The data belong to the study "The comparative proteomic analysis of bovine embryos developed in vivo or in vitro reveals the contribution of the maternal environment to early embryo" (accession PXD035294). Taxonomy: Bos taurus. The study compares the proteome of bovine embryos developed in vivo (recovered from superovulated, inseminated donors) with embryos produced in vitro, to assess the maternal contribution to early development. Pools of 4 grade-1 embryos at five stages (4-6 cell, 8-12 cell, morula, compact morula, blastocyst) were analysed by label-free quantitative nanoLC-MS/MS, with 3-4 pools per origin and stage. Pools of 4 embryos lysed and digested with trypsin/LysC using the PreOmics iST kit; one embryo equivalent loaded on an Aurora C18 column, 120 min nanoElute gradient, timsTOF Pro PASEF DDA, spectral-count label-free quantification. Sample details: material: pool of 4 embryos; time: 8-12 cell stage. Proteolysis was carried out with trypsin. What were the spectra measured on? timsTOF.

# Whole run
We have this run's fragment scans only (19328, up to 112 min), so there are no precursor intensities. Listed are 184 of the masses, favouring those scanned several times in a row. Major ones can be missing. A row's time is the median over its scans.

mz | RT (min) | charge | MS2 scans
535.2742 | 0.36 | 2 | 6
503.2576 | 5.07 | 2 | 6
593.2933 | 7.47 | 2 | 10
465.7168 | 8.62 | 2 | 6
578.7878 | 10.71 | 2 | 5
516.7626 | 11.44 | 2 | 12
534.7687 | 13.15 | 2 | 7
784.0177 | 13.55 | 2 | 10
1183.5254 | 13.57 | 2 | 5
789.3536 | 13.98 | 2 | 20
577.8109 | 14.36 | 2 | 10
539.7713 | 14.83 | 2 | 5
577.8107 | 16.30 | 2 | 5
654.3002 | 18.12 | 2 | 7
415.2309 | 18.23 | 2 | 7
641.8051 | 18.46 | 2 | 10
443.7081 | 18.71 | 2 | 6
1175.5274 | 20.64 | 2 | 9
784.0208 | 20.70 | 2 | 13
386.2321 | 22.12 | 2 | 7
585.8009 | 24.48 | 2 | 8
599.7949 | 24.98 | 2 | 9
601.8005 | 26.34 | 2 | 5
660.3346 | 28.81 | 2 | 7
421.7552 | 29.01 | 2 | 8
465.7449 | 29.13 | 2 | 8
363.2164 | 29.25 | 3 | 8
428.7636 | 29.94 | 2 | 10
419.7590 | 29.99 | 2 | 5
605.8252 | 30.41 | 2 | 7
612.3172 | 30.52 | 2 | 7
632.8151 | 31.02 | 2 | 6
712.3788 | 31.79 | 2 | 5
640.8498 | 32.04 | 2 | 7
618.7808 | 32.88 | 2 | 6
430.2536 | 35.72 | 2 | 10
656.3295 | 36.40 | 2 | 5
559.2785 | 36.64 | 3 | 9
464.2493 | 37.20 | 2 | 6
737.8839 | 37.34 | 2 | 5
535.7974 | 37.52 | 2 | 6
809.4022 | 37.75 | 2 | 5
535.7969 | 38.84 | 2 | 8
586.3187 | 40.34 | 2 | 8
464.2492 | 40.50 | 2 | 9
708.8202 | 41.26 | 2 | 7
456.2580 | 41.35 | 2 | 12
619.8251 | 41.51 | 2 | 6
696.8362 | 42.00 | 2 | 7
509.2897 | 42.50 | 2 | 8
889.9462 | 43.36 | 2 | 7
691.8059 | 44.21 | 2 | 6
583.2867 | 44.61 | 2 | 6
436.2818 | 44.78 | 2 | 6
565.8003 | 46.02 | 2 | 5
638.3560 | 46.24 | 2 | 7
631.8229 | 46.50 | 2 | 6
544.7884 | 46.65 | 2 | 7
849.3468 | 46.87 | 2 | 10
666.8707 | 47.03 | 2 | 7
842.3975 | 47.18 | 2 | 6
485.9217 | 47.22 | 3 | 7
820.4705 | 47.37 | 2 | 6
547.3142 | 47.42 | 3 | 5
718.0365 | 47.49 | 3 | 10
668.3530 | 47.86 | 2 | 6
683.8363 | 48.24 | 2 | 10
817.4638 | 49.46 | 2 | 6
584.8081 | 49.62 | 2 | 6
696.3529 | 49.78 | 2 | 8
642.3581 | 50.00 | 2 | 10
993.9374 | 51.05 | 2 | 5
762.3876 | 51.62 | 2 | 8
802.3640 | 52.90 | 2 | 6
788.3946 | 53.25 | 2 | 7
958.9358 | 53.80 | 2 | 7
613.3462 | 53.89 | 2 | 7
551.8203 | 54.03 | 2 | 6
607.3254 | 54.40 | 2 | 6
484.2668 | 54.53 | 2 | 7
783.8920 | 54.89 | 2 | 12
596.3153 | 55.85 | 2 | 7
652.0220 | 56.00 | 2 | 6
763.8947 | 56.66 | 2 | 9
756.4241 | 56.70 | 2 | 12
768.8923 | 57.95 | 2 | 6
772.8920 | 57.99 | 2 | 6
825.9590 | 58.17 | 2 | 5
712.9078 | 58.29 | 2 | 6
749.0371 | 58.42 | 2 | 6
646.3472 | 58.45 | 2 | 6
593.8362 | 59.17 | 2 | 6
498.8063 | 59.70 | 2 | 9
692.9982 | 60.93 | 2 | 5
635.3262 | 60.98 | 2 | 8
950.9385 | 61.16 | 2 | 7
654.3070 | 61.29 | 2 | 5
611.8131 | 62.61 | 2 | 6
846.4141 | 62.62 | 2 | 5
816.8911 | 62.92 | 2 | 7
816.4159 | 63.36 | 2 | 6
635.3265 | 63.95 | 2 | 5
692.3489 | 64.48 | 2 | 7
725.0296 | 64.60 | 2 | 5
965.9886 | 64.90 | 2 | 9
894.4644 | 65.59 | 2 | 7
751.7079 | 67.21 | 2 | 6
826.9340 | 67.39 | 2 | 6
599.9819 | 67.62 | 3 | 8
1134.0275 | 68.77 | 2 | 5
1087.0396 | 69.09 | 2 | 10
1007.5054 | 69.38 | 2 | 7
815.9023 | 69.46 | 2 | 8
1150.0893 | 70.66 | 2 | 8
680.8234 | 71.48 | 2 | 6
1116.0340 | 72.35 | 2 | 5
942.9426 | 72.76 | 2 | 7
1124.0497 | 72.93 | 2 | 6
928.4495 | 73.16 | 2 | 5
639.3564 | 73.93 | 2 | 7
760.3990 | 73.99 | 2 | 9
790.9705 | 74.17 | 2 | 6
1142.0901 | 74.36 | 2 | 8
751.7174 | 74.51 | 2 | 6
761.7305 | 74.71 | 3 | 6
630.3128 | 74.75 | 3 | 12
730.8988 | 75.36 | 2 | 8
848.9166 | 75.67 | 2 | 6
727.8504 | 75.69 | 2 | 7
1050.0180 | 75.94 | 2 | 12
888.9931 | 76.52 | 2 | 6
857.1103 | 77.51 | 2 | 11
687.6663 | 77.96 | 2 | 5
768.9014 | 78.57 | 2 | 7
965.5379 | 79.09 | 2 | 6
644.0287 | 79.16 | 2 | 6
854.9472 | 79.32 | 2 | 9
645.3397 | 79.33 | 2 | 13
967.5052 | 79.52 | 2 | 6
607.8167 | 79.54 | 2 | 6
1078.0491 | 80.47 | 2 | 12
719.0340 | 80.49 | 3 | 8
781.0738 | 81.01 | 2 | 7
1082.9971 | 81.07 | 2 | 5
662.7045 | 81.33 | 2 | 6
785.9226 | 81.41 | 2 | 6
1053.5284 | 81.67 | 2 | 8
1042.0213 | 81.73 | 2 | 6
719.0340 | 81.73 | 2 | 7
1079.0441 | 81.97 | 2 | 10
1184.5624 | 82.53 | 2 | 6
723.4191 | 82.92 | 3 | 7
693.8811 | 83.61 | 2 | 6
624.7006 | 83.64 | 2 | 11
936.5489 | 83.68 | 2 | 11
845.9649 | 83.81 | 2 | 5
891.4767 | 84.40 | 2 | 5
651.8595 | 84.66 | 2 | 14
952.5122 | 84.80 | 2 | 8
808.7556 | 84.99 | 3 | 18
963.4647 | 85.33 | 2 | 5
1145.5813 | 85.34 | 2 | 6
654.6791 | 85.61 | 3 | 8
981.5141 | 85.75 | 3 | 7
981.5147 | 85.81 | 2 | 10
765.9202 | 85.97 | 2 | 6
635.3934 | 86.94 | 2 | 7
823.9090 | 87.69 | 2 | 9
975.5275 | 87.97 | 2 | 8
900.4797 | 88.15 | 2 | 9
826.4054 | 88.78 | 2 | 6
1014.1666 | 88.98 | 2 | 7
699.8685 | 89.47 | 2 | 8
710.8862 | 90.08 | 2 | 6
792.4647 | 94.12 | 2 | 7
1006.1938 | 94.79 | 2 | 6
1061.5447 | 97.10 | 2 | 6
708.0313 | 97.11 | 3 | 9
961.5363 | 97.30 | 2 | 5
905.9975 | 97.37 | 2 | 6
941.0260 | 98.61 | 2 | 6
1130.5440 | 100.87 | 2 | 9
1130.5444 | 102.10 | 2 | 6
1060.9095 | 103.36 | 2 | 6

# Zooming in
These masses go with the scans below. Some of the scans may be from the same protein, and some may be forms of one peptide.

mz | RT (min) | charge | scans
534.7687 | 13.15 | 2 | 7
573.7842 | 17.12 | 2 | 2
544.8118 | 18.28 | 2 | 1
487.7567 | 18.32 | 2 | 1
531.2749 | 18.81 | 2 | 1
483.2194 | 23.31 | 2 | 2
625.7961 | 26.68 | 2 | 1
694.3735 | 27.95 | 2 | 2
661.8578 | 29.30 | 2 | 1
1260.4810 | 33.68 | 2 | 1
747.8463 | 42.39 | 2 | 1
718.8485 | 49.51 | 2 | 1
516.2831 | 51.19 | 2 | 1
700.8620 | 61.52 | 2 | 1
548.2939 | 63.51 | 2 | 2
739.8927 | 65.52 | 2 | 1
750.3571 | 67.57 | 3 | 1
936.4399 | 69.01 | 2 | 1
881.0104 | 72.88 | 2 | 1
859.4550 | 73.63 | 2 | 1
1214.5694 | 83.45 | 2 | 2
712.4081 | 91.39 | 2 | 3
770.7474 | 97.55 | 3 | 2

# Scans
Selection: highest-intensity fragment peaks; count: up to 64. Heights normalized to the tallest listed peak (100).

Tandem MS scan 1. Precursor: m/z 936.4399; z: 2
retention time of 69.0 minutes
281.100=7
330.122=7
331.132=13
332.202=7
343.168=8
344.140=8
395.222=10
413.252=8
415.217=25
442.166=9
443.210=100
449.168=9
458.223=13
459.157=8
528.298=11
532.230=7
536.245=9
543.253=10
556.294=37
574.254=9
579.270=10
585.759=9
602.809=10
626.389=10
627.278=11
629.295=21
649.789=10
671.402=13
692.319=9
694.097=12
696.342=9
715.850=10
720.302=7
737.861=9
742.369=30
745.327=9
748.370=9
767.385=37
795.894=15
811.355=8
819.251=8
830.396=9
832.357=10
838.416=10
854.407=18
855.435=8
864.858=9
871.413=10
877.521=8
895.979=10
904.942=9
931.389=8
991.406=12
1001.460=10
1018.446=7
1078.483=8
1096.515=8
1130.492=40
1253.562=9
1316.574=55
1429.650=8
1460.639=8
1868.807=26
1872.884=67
Ranked matches:
1. VDDIIWEM[+15.9949]SPSSTFTK 0.90
Protein: PIWIL3 (PIWIL3, E1B838)
Peak identities: {"395.222": "y3+", "767.385": "y7+", "854.407": "y8+", "1001.460": "y9+", "1130.492": "y10+", "1316.574": "y11+", "1429.650": "y12+", "330.122": "b3+", "443.210": "b4+", "556.294": "b5+", "742.369": "b6+", "871.413": "b7+", "1018.446": "b8+", "649.789": "y11-H2O++", "415.217": "a4+", "528.298": "a5+", "344.140": "internal-DDI", "413.252": "internal-IIW"}

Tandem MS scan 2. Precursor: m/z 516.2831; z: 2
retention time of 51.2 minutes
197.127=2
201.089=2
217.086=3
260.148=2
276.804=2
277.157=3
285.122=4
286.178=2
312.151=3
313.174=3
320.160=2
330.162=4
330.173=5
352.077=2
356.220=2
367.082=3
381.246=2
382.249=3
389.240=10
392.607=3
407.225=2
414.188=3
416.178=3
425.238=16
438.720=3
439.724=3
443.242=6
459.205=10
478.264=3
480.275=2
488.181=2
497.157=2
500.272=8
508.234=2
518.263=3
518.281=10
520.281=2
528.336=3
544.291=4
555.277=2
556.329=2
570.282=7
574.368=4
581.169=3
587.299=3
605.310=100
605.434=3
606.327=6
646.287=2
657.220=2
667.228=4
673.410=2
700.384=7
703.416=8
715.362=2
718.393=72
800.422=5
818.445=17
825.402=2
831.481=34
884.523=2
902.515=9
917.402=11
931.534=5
Ranked matches:
1. EALLSELEK 0.99
Protein: PIWIL3 (PIWIL3, E1B838)
Peak identities: {"389.240": "y3+", "518.281": "y4+", "605.310": "y5+", "718.393": "y6+", "831.481": "y7+", "902.515": "y8+", "201.089": "b2+", "500.272": "y4-H2O+", "587.299": "y5-H2O+", "700.384": "y6-H2O+", "884.523": "y8-H2O+", "443.242": "y8-NH3++", "286.178": "a3+", "330.162": "internal-LSE", "459.205": "internal-SELE"}

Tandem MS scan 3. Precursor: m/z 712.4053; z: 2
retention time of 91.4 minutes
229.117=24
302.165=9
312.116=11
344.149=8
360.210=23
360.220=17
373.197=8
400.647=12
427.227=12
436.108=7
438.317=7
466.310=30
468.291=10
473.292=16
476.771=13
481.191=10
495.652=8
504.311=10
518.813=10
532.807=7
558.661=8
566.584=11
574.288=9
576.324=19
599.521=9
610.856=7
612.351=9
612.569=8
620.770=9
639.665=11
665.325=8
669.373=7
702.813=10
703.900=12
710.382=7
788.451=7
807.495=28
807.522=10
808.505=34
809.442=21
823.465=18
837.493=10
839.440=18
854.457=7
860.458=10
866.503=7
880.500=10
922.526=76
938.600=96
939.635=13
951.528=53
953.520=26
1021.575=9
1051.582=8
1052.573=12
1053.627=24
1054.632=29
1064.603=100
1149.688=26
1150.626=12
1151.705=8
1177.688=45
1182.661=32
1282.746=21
Ranked matches:
1. AAVEDPRVLLLDL 0.99
Protein: Dihydrolipoyllysine-residue succinyltransferase component of 2-oxoglutarate dehydrogenase complex, mitochondrial (DLST, P11179)
Peak identities: {"360.210": "y3+", "473.292": "y4+", "938.600": "y8+", "1053.627": "y9+", "1182.661": "y10+", "951.528": "b9+", "1064.603": "b10+", "532.807": "b10++", "1177.688": "b11+", "229.117": "y2-H2O+", "1149.688": "a11+", "703.900": "p-NH3++", "466.310": "internal-PRVL", "1054.632": "y9+ iso1"}

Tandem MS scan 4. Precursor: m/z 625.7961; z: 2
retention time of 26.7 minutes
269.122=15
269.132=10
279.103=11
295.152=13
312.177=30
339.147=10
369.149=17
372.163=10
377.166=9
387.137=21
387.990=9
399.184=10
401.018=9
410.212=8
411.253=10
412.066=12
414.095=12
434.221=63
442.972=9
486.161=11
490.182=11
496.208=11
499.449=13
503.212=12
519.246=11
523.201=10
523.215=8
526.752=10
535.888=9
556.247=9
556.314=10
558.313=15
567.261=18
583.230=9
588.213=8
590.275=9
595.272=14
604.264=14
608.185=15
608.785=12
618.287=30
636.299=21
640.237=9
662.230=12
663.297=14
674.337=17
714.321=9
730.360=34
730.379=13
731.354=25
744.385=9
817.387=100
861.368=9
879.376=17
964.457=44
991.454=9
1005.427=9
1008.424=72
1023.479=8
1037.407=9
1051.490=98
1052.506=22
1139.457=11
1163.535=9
Ranked matches:
1. AQSFSGDFVHR 0.99
Protein: Transmembrane protein 87A (TMEM87A, A0AAA9TJA9)
Peak identities: {"312.177": "y2+", "558.313": "y4+", "730.360": "y6+", "817.387": "y7+", "964.457": "y8+", "1051.490": "y9+", "590.275": "y10++", "295.152": "y2-NH3+", "269.122": "b3-H2O+"}

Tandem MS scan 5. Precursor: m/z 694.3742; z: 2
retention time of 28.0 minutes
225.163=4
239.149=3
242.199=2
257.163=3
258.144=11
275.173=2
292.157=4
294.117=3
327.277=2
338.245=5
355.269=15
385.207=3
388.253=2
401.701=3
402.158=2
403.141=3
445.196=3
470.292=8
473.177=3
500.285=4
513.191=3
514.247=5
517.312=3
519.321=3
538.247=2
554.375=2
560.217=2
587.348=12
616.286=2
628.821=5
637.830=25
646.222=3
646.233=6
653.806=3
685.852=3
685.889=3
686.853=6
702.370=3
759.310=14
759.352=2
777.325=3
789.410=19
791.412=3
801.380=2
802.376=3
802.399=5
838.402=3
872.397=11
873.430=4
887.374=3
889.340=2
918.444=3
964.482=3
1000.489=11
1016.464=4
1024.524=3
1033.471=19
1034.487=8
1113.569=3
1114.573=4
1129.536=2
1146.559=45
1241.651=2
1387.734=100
Ranked matches:
1. LKIDESDAQIQK 0.99
Protein: NACHT domain-containing protein (A0A3Q1MRD1)
Peak identities: {"275.173": "y2+", "388.253": "y3+", "587.348": "y5+", "702.370": "y6+", "789.410": "y7+", "918.444": "y8+", "1033.471": "y9+", "1146.559": "y10+", "637.830": "y11++", "355.269": "b3+", "470.292": "b4+", "801.380": "b7+", "1000.489": "b9+", "1113.569": "b10+", "1241.651": "b11+", "258.144": "y2-NH3+", "1016.464": "y9-NH3+", "1129.536": "y10-NH3+", "628.821": "y11-H2O++", "225.163": "b2-NH3+", "338.245": "b3-NH3+", "327.277": "a3+", "685.852": "p-NH3++", "1387.734": "p+", "402.158": "internal-SDAQ", "403.141": "internal-ESDA"}

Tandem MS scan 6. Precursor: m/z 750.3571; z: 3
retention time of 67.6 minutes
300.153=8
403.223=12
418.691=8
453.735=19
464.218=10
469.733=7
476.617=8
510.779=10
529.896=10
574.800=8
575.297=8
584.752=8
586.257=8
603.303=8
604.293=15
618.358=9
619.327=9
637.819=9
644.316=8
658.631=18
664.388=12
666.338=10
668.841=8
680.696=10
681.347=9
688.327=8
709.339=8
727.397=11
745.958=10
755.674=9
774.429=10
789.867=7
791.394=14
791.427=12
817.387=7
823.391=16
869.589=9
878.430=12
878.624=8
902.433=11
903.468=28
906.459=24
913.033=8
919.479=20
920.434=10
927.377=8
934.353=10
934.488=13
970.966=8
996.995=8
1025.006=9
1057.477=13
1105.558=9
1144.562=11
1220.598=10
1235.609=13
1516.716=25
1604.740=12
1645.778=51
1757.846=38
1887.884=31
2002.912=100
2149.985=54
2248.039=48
Ranked matches:
1. VFDEIETDM[+15.9949]HLIGATAVEDK 0.90
Protein: Phospholipid-transporting ATPase (ATP11C, F1N3G6)
Peak identities: {"903.468": "y9+", "1645.778": "y15+", "823.391": "y15++", "1887.884": "y17+", "2002.912": "y18+", "2149.985": "y19+", "604.293": "b5+", "1516.716": "b13+", "644.316": "y6-H2O+", "300.153": "internal-AVE"}

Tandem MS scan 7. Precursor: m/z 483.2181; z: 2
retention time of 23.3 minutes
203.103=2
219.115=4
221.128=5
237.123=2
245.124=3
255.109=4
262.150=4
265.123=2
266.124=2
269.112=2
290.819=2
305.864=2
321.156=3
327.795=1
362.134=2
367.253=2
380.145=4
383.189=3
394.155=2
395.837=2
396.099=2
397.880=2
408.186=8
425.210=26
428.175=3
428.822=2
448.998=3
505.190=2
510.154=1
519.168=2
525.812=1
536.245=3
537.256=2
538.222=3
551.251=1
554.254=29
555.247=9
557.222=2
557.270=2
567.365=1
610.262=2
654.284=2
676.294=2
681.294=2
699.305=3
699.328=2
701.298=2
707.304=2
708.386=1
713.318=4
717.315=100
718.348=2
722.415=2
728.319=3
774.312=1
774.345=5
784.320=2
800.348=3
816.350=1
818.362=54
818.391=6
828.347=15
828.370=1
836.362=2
Ranked matches:
1. FTYEYSR 0.99
Protein: Alpha-fetoprotein (AFP, Q3SZ57)
Peak identities: {"262.150": "y2+", "425.210": "y3+", "554.254": "y4+", "717.315": "y5+", "818.362": "y6+", "245.124": "y2-NH3+", "408.186": "y3-NH3+", "536.245": "y4-H2O+", "699.305": "y5-H2O+", "800.348": "y6-H2O+", "221.128": "a2+", "362.134": "internal-EYS-H2O", "380.145": "internal-EYS", "557.222": "internal-TYEY"}

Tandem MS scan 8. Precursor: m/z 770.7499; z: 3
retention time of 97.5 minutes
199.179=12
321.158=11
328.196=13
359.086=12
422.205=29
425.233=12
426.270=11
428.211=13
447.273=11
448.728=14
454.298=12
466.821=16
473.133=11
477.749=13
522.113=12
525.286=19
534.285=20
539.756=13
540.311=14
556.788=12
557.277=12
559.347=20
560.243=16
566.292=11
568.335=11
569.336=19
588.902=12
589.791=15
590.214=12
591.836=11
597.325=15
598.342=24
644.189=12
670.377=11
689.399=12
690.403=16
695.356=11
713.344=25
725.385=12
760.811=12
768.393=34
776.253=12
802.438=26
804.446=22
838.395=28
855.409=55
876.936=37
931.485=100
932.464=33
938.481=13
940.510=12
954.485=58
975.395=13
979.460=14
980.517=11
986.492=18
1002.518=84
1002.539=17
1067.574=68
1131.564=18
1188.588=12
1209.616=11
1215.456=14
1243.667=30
Ranked matches:
1. LQGGQIEEVILQAENELSLAR 0.90
Protein: NADH dehydrogenase [ubiquinone] 1 alpha subcomplex subunit 5 (NDUFA5, P23935)
Peak identities: {"559.347": "y5+", "802.438": "y7+", "931.485": "y8+", "1002.518": "y9+", "1243.667": "y11+", "597.325": "b6+", "855.409": "b8+", "954.485": "b9+", "1067.574": "b10+", "670.377": "y6-H2O+", "556.788": "y10-H2O++", "557.277": "y10-NH3++", "838.395": "b8-NH3+", "569.336": "a6+", "426.270": "internal-ILQA", "428.211": "internal-GQIE", "454.298": "internal-VILQ"}

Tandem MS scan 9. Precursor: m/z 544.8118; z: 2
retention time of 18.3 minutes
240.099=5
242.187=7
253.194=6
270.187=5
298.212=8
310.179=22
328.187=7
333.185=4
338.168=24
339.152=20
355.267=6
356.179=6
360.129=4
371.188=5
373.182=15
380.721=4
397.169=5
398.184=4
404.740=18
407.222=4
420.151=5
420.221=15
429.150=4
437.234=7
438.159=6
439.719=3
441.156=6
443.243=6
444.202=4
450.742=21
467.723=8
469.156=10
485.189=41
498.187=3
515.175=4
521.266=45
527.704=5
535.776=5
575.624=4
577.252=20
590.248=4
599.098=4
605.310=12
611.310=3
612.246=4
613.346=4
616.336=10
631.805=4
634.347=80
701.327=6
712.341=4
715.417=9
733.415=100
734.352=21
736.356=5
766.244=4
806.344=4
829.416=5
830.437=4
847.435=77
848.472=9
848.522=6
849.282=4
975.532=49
Ranked matches:
1. IKLEEETVK 0.99
Protein: RAB32, member RAS oncogene family (RAB32, E1BA60)
Peak identities: {"605.310": "y5+", "734.352": "y6+", "847.435": "y7+", "975.532": "y8+", "242.187": "b2+", "355.267": "b3+", "613.346": "b5+", "829.416": "y7-H2O+"}

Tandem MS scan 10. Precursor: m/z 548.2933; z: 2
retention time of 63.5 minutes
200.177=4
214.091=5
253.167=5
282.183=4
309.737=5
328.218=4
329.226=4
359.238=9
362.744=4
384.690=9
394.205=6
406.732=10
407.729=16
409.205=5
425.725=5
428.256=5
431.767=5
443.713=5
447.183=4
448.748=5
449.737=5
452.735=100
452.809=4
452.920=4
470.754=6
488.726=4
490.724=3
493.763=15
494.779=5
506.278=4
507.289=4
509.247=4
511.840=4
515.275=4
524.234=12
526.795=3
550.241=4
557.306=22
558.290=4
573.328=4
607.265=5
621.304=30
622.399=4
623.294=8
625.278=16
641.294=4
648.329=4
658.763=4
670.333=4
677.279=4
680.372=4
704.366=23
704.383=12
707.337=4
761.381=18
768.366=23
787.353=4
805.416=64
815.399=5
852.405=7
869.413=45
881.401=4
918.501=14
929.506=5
Ranked matches:
1. LLTFM[+15.9949]DALR 0.99
Protein: PIWIL3 (PIWIL3, E1B838)
Peak identities: {"359.238": "y3+", "621.304": "y5+", "768.366": "y6+", "384.690": "y6++", "869.413": "y7+", "328.218": "b3+", "704.366": "y6-CH4SO+", "805.416": "y7-CH4SO+", "852.405": "y7-NH3+", "918.501": "y8-CH4SO+"}

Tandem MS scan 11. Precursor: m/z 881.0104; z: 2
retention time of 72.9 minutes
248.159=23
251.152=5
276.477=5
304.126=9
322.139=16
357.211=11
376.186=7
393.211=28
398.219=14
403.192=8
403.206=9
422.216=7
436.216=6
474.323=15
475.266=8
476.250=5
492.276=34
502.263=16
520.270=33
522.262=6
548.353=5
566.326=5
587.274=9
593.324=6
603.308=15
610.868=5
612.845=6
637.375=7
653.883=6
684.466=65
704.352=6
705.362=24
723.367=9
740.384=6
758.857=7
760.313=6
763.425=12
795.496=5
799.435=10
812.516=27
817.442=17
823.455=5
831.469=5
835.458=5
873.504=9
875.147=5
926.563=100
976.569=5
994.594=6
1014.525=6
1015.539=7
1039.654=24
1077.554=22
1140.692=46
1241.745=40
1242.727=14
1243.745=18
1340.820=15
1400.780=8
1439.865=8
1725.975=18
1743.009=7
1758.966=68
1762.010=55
Ranked matches:
1. YGTVVTTLNQPLLITK 0.99
Protein: PIWIL3 (PIWIL3, E1B838)
Peak identities: {"248.159": "y2+", "474.323": "y4+", "684.466": "y6+", "812.516": "y7+", "926.563": "y8+", "1039.654": "y9+", "1140.692": "y10+", "1241.745": "y11+", "1340.820": "y12+", "1439.865": "y13+", "322.139": "b3+", "520.270": "b5+", "835.458": "b8+", "1077.554": "b10+", "1400.780": "b13+", "795.496": "y7-NH3+", "304.126": "b3-H2O+", "403.192": "b4-H2O+", "502.263": "b5-H2O+", "603.308": "b6-H2O+", "704.352": "b7-H2O+", "817.442": "b8-H2O+", "492.276": "a5+", "357.211": "internal-GTVV"}

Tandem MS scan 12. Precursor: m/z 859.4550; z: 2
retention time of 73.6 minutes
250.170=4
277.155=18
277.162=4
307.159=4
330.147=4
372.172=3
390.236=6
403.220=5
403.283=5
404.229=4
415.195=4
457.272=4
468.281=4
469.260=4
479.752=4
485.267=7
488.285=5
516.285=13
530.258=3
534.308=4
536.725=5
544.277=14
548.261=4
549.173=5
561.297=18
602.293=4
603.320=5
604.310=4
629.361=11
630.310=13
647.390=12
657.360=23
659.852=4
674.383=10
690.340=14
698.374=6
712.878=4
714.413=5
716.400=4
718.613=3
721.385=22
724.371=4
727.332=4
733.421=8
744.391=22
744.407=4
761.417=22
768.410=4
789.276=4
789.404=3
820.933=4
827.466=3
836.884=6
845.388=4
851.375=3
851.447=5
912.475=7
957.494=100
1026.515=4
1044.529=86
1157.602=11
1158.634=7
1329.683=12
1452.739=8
Ranked matches:
1. LYIGNLSPAVTADDLR 0.90
Protein: Insulin-like growth factor 2 mRNA-binding protein 2 (IGF2BP2, A0AAA9TRI5)
Peak identities: {"403.220": "y3+", "690.340": "y6+", "789.404": "y7+", "957.494": "y9+", "1044.529": "y10+", "1157.602": "y11+", "721.385": "y14++", "277.155": "b2+", "390.236": "b3+", "561.297": "b5+", "674.383": "b6+", "761.417": "b7+", "1026.515": "y10-H2O+", "712.878": "y14-NH3++", "544.277": "b5-NH3+", "657.360": "b6-NH3+", "744.391": "b7-NH3+", "912.475": "b9-NH3+", "733.421": "a7+"}

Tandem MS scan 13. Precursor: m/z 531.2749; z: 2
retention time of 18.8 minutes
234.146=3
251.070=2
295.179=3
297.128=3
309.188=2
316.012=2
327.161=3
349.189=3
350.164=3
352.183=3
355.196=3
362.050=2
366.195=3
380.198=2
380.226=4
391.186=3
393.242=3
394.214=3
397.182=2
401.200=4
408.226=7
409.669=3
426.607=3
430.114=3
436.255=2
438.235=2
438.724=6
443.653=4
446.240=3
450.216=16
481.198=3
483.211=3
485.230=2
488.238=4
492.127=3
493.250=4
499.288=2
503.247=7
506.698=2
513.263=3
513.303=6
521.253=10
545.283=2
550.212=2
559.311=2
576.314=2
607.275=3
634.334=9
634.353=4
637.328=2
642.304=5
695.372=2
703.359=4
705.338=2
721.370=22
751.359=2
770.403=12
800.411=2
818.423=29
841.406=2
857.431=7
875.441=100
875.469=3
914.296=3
Ranked matches:
1. SVGPSLATDKS 0.99
Protein: Thioredoxin-related transmembrane protein 1 (TMX1, Q0Z7W6)
Peak identities: {"234.146": "y2+", "450.216": "y4+", "521.253": "y5+", "634.334": "y6+", "721.370": "y7+", "818.423": "y8+", "875.441": "y9+", "503.247": "y5-H2O+", "703.359": "y7-H2O+", "352.183": "y7-H2O++", "800.411": "y8-H2O+", "401.200": "y8-NH3++", "857.431": "y9-H2O+", "695.372": "b8-H2O+", "355.196": "internal-GPSL"}

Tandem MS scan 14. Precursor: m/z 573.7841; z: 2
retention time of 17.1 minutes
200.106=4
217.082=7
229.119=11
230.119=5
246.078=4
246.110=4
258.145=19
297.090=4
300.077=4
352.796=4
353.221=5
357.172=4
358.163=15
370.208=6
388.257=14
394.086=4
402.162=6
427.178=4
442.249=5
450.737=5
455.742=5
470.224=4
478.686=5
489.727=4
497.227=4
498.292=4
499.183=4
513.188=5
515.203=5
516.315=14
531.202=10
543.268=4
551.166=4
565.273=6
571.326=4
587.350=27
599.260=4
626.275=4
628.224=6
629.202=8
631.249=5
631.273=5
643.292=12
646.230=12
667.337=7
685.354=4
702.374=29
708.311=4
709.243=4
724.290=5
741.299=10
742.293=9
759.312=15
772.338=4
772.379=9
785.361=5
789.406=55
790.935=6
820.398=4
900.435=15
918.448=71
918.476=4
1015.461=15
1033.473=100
Relative to scan 5, the neutral mass is about 241.18 Da lighter. The peaks in common include that scan's y3+, y5+, y6+, y7+, y8+ and y9+. Moved by the same mass: that scan's b4+ to 229.119 (b2+ here), b9+ to 759.312 (b7+ here).
Ranked matches:
1. IDESDAQIQK 0.99
Protein: NACHT domain-containing protein (A0A3Q1MRD1)
Peak identities: {"388.257": "y3+", "516.315": "y4+", "587.350": "y5+", "702.374": "y6+", "789.406": "y7+", "918.448": "y8+", "1033.473": "y9+", "229.119": "b2+", "358.163": "b3+", "631.249": "b6+", "759.312": "b7+", "258.145": "y2-NH3+", "685.354": "y6-NH3+", "772.379": "y7-NH3+", "900.435": "y8-H2O+", "1015.461": "y9-H2O+", "427.178": "b4-H2O+", "741.299": "b7-H2O+", "742.293": "b7-NH3+", "565.273": "p-NH3++", "217.082": "internal-ES", "370.208": "internal-QIQ", "402.162": "internal-SDAQ"}

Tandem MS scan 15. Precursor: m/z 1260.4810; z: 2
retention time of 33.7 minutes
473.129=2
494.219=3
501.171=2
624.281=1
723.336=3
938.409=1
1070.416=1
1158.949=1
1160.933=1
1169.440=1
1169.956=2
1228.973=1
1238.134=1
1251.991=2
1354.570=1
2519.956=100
Ranked matches:
1. NADMSEDM[+15.9949]QQDAVDC[+57.0215]ATQAM[+15.9949]EK 0.50
2. NADM[+15.9949]SEDMQQDAVDC[+57.0215]ATQAM[+15.9949]EK 0.10
Same sequence; the site is what is uncertain.
Protein: Dynein light chain 2, cytoplasmic (DYNLL2, Q3MHR3), if the peptide is right
Peak identities under the best match: {"494.219": "y4+", "723.336": "y6+", "1354.570": "y12+", "1158.949": "y20-H2O++", "501.171": "b5-H2O+", "1251.991": "p-NH3++", "2519.956": "p+"}

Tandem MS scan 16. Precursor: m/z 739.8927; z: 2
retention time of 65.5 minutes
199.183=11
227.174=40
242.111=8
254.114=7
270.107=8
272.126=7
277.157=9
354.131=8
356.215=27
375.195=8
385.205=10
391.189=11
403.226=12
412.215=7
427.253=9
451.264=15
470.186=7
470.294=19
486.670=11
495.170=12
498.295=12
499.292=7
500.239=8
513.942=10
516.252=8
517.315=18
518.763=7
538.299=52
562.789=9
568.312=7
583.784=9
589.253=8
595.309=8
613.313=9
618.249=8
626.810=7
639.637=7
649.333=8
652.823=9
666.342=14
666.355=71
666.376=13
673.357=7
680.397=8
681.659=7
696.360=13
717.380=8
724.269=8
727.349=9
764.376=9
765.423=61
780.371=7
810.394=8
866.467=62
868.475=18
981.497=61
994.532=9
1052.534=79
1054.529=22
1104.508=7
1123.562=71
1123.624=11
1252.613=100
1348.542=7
Ranked matches:
1. LLEAADTVQSYIR 0.99
Protein: PIWIL3 (PIWIL3, E1B838)
Peak identities: {"451.264": "y3+", "538.299": "y4+", "666.355": "y5+", "765.423": "y6+", "866.467": "y7+", "981.497": "y8+", "1052.534": "y9+", "1123.562": "y10+", "1252.613": "y11+", "626.810": "y11++", "227.174": "b2+", "356.215": "b3+", "427.253": "b4+", "498.295": "b5+", "613.313": "b6+", "649.333": "y5-NH3+", "595.309": "b6-H2O+", "696.360": "b7-H2O+", "199.183": "a2+", "470.294": "a5+", "385.205": "internal-LEAA"}

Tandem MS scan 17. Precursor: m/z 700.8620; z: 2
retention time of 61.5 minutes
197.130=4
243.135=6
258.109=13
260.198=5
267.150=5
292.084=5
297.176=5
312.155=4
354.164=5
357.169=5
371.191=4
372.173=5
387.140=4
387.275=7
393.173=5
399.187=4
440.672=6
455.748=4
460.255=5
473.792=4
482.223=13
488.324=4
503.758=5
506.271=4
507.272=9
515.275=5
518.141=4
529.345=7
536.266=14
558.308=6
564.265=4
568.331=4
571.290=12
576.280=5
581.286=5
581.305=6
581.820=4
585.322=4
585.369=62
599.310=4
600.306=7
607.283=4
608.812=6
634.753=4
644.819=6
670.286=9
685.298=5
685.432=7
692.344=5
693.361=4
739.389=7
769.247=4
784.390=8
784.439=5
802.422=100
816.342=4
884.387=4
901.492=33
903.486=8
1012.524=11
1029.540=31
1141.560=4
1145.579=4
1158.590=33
Ranked matches:
1. ELEQVCNPIISR 0.99
Protein: Heat shock 70 kDa protein 1A (HSPA1A, Q27975) (or a close relative)
Peak identities: {"488.324": "y4+", "585.369": "y5+", "802.422": "y7+", "901.492": "y8+", "1029.540": "y9+", "515.275": "y9++", "1158.590": "y10+", "243.135": "b2+", "372.173": "b3+", "599.310": "b5+", "816.342": "b7+", "1012.524": "y9-NH3+", "506.271": "y9-H2O++", "1141.560": "y10-NH3+", "571.290": "y10-NH3++", "354.164": "b3-H2O+", "482.223": "b4-H2O+", "581.286": "b5-H2O+", "685.298": "b6-NH3+", "692.344": "p-NH3++", "258.109": "internal-EQ", "371.191": "internal-LEQ"}

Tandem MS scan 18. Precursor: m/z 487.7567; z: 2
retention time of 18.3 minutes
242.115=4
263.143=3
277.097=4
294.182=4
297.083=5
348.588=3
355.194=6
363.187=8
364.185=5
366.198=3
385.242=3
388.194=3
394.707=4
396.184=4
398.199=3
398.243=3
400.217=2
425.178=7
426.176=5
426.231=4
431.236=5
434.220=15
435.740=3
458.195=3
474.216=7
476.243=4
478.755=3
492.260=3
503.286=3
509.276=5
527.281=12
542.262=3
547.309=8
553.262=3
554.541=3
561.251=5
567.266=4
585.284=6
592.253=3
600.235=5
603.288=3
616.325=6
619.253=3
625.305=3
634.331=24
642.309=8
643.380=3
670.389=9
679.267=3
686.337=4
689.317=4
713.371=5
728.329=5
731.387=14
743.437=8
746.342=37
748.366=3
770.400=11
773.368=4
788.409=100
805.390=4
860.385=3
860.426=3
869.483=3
Relative to scan 13, the neutral mass is about 87.04 Da lighter. Shifted by that mass: scan 13's y4+ to 363.187 (y3+ here), y5+ to 434.220 (y4+ here), y6+ to 547.309 (y5+ here), y7+ to 634.331 (y6+ here), y8+ to 731.387 (y7+ here).
Ranked matches:
1. SVGPSLATDK 0.99
Protein: Thioredoxin-related transmembrane protein 1 (TMX1, Q0Z7W6)
Peak identities: {"363.187": "y3+", "434.220": "y4+", "547.309": "y5+", "634.331": "y6+", "731.387": "y7+", "366.198": "y7++", "788.409": "y8+", "394.707": "y8++", "713.371": "b8+", "616.325": "y6-H2O+", "770.400": "y8-H2O+", "478.755": "p-H2O++", "355.194": "internal-GPSL", "585.284": "internal-PSLATD"}

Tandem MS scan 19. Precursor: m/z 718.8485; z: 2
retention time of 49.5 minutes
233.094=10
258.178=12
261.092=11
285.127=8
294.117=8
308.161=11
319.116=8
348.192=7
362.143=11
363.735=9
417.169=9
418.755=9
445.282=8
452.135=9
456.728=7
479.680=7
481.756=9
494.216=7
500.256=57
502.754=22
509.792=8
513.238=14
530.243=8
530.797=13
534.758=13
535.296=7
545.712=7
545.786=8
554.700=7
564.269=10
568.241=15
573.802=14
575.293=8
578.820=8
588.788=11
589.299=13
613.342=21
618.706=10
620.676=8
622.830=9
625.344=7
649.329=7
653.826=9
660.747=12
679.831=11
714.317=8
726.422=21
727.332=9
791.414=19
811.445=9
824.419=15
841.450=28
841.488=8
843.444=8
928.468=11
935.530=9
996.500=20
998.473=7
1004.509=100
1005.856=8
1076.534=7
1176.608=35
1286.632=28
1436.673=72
Ranked matches:
1. METAYDLISHTR 0.99
Protein: PIWIL3 (PIWIL3, E1B838)
Peak identities: {"500.256": "y4+", "613.342": "y5+", "726.422": "y6+", "841.450": "y7+", "1004.509": "y8+", "502.754": "y8++", "1176.608": "y10+", "261.092": "b2+", "362.143": "b3+", "824.419": "y7-NH3+", "233.094": "a2+", "1436.673": "p+"}

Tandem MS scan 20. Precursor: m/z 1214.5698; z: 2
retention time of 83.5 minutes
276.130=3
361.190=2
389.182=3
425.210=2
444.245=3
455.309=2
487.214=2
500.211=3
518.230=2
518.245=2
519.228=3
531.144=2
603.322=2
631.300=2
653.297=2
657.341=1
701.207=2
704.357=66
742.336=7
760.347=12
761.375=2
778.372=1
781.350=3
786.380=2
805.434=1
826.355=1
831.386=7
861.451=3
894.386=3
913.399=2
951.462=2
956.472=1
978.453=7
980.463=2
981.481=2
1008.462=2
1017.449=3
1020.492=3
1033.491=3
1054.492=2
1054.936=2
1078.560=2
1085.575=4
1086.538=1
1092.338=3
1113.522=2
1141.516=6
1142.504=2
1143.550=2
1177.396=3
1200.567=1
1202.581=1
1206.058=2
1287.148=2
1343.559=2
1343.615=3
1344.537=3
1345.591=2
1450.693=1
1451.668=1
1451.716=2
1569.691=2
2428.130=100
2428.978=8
Ranked matches:
1. SGPFELEAFYSDPQGVPYPEAK 0.99
Protein: Heat shock protein 105 kDa (HSPH1, Q0IIM3)
Peak identities: {"444.245": "y4+", "704.357": "y6+", "1085.575": "y10+", "1200.567": "y11+", "1450.693": "y13+", "1020.492": "y18++", "389.182": "b4+", "518.230": "b5+", "631.300": "b6+", "760.347": "b7+", "831.386": "b8+", "978.453": "b9+", "1141.516": "b10+", "1343.559": "b12+", "500.211": "b5-H2O+", "742.336": "b7-H2O+", "1113.522": "a10+", "1206.058": "p-NH3++", "2428.130": "p+", "487.214": "internal-PYPE"}

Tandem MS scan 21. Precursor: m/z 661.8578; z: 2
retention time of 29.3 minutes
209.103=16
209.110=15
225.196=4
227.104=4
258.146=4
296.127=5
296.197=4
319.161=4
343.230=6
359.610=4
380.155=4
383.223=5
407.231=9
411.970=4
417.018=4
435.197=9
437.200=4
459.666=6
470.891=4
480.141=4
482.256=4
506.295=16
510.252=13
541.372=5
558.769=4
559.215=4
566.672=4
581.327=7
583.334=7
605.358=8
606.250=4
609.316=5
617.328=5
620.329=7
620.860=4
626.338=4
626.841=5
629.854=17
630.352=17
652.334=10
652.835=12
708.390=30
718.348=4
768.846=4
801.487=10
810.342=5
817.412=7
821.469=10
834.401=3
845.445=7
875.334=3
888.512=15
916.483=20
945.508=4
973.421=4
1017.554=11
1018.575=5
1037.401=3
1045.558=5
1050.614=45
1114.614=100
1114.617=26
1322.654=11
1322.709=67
Ranked matches:
1. AHPESPVVVLM[+15.9949]K 0.99
Protein: Lactosylceramide 4-alpha-galactosyltransferase (A4GALT, A0AAA9TPT9)
Peak identities: {"407.231": "y3+", "506.295": "y4+", "605.358": "y5+", "801.487": "y7+", "888.512": "y8+", "1017.554": "y9+", "1114.617": "y10+", "626.338": "y11++", "209.103": "b2+", "435.197": "b4+", "718.348": "b7+", "817.412": "b8+", "916.483": "b9+", "343.230": "y3-CH4SO+", "1050.614": "y10-CH4SO+", "617.328": "y11-H2O++", "629.854": "p-CH4SO++", "1322.709": "p+", "296.197": "internal-PVV", "510.252": "internal-PESPV", "626.841": "y11++ iso1", "630.352": "p-CH4SO++ iso1"}

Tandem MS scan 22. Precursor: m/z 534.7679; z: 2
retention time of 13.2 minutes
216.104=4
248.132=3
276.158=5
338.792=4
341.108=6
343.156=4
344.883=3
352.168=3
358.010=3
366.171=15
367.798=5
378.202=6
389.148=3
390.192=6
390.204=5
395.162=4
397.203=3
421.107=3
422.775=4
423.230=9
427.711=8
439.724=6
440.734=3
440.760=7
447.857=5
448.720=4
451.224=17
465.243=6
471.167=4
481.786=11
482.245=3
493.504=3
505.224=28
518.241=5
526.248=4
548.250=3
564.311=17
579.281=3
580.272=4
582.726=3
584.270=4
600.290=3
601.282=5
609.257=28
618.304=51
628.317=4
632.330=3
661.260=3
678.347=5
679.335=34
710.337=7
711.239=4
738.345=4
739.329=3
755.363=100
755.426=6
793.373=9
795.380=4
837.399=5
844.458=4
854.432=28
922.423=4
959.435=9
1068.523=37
Ranked matches:
1. DVVHIDNEK 0.99
Protein: Protein disulfide-isomerase A5 (PDIA5, Q2KIL5)
Peak identities: {"276.158": "y2+", "390.192": "y3+", "505.224": "y4+", "618.304": "y5+", "755.363": "y6+", "854.432": "y7+", "427.711": "y7++", "451.224": "b4+", "564.311": "b5+", "679.335": "b6+", "793.373": "b7+", "922.423": "b8+", "600.290": "y5-H2O+", "601.282": "y5-NH3+", "738.345": "y6-NH3+", "837.399": "y7-NH3+", "423.230": "a4+", "526.248": "p-NH3++", "1068.523": "p+", "465.243": "internal-VHID"}

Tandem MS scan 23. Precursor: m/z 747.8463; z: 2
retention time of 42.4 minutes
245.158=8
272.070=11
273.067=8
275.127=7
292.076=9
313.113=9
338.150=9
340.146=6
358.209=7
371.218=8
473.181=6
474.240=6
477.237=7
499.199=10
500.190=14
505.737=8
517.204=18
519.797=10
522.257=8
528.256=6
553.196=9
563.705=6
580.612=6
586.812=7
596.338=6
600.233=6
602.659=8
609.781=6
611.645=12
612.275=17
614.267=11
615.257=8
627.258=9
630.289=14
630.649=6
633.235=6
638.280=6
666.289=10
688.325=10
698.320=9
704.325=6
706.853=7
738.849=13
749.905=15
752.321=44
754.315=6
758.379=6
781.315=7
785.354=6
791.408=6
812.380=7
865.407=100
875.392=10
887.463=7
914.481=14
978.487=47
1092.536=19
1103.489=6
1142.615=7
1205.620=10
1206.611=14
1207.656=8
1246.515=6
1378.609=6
Ranked matches:
1. EC[+57.0215]LNLLNDM[+15.9949]TQK 0.99
Protein: Nucleoporin NDC1 (NDC1, A0A3Q1M337)
Peak identities: {"638.280": "y5+", "752.321": "y6+", "865.407": "y7+", "978.487": "y8+", "1092.536": "y9+", "1205.620": "y10+", "517.204": "b4+", "630.289": "b5+", "358.209": "y3-H2O+", "688.325": "y6-CH4SO+", "272.070": "b2-H2O+", "499.199": "b4-H2O+", "612.275": "b5-H2O+", "738.849": "p-H2O++"}

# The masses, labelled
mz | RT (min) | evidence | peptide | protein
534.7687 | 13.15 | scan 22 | DVVHIDNEK | PDIA5
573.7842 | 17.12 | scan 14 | IDESDAQIQK | NACHT domain-containing protein (A0A3Q1MRD1)
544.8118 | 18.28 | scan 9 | IKLEEETVK | RAB32
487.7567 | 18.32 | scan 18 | SVGPSLATDK | TMX1
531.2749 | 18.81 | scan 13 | SVGPSLATDKS | TMX1
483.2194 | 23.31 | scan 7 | FTYEYSR | AFP
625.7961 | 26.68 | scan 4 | AQSFSGDFVHR | TMEM87A
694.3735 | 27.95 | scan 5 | LKIDESDAQIQK | NACHT domain-containing protein (A0A3Q1MRD1)
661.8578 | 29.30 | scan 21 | AHPESPVVVLM[+15.9949]K | A4GALT
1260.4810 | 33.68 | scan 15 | NADMSEDM[+15.9949]QQDAVDC[+57.0215]ATQAM[+15.9949]EK (only a guess) | DYNLL2, if the peptide is right
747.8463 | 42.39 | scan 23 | EC[+57.0215]LNLLNDM[+15.9949]TQK | NDC1
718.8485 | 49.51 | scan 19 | METAYDLISHTR | PIWIL3
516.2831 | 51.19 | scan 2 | EALLSELEK | PIWIL3
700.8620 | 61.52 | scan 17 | ELEQVCNPIISR | HSPA1A (or a close relative)
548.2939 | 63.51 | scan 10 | LLTFM[+15.9949]DALR | PIWIL3
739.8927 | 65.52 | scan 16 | LLEAADTVQSYIR | PIWIL3
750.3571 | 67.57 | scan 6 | VFDEIETDM[+15.9949]HLIGATAVEDK | ATP11C
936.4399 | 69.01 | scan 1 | VDDIIWEM[+15.9949]SPSSTFTK | PIWIL3
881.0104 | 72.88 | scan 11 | YGTVVTTLNQPLLITK | PIWIL3
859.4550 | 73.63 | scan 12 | LYIGNLSPAVTADDLR | IGF2BP2
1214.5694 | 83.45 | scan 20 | SGPFELEAFYSDPQGVPYPEAK | HSPH1
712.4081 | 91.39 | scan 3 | AAVEDPRVLLLDL | DLST
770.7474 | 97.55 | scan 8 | LQGGQIEEVILQAENELSLAR | NDUFA5

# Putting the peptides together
- Scans 1, 2, 10, 11, 16 and 19: 6 peptides of PIWIL3 (PIWIL3, E1B838). These scans cover residues 174-182, 302-313, 345-360, 376-391, 447-455 and 557-569 of its 890 residues.
- Scans 5 and 14: 2 peptides of NACHT domain-containing protein (A0A3Q1MRD1). These scans cover residues 691-702 of its 735 residues.
- Scans 13 and 18: 2 peptides of Thioredoxin-related transmembrane protein 1 (TMX1, Q0Z7W6). These scans cover residues 268-278 of its 278 residues.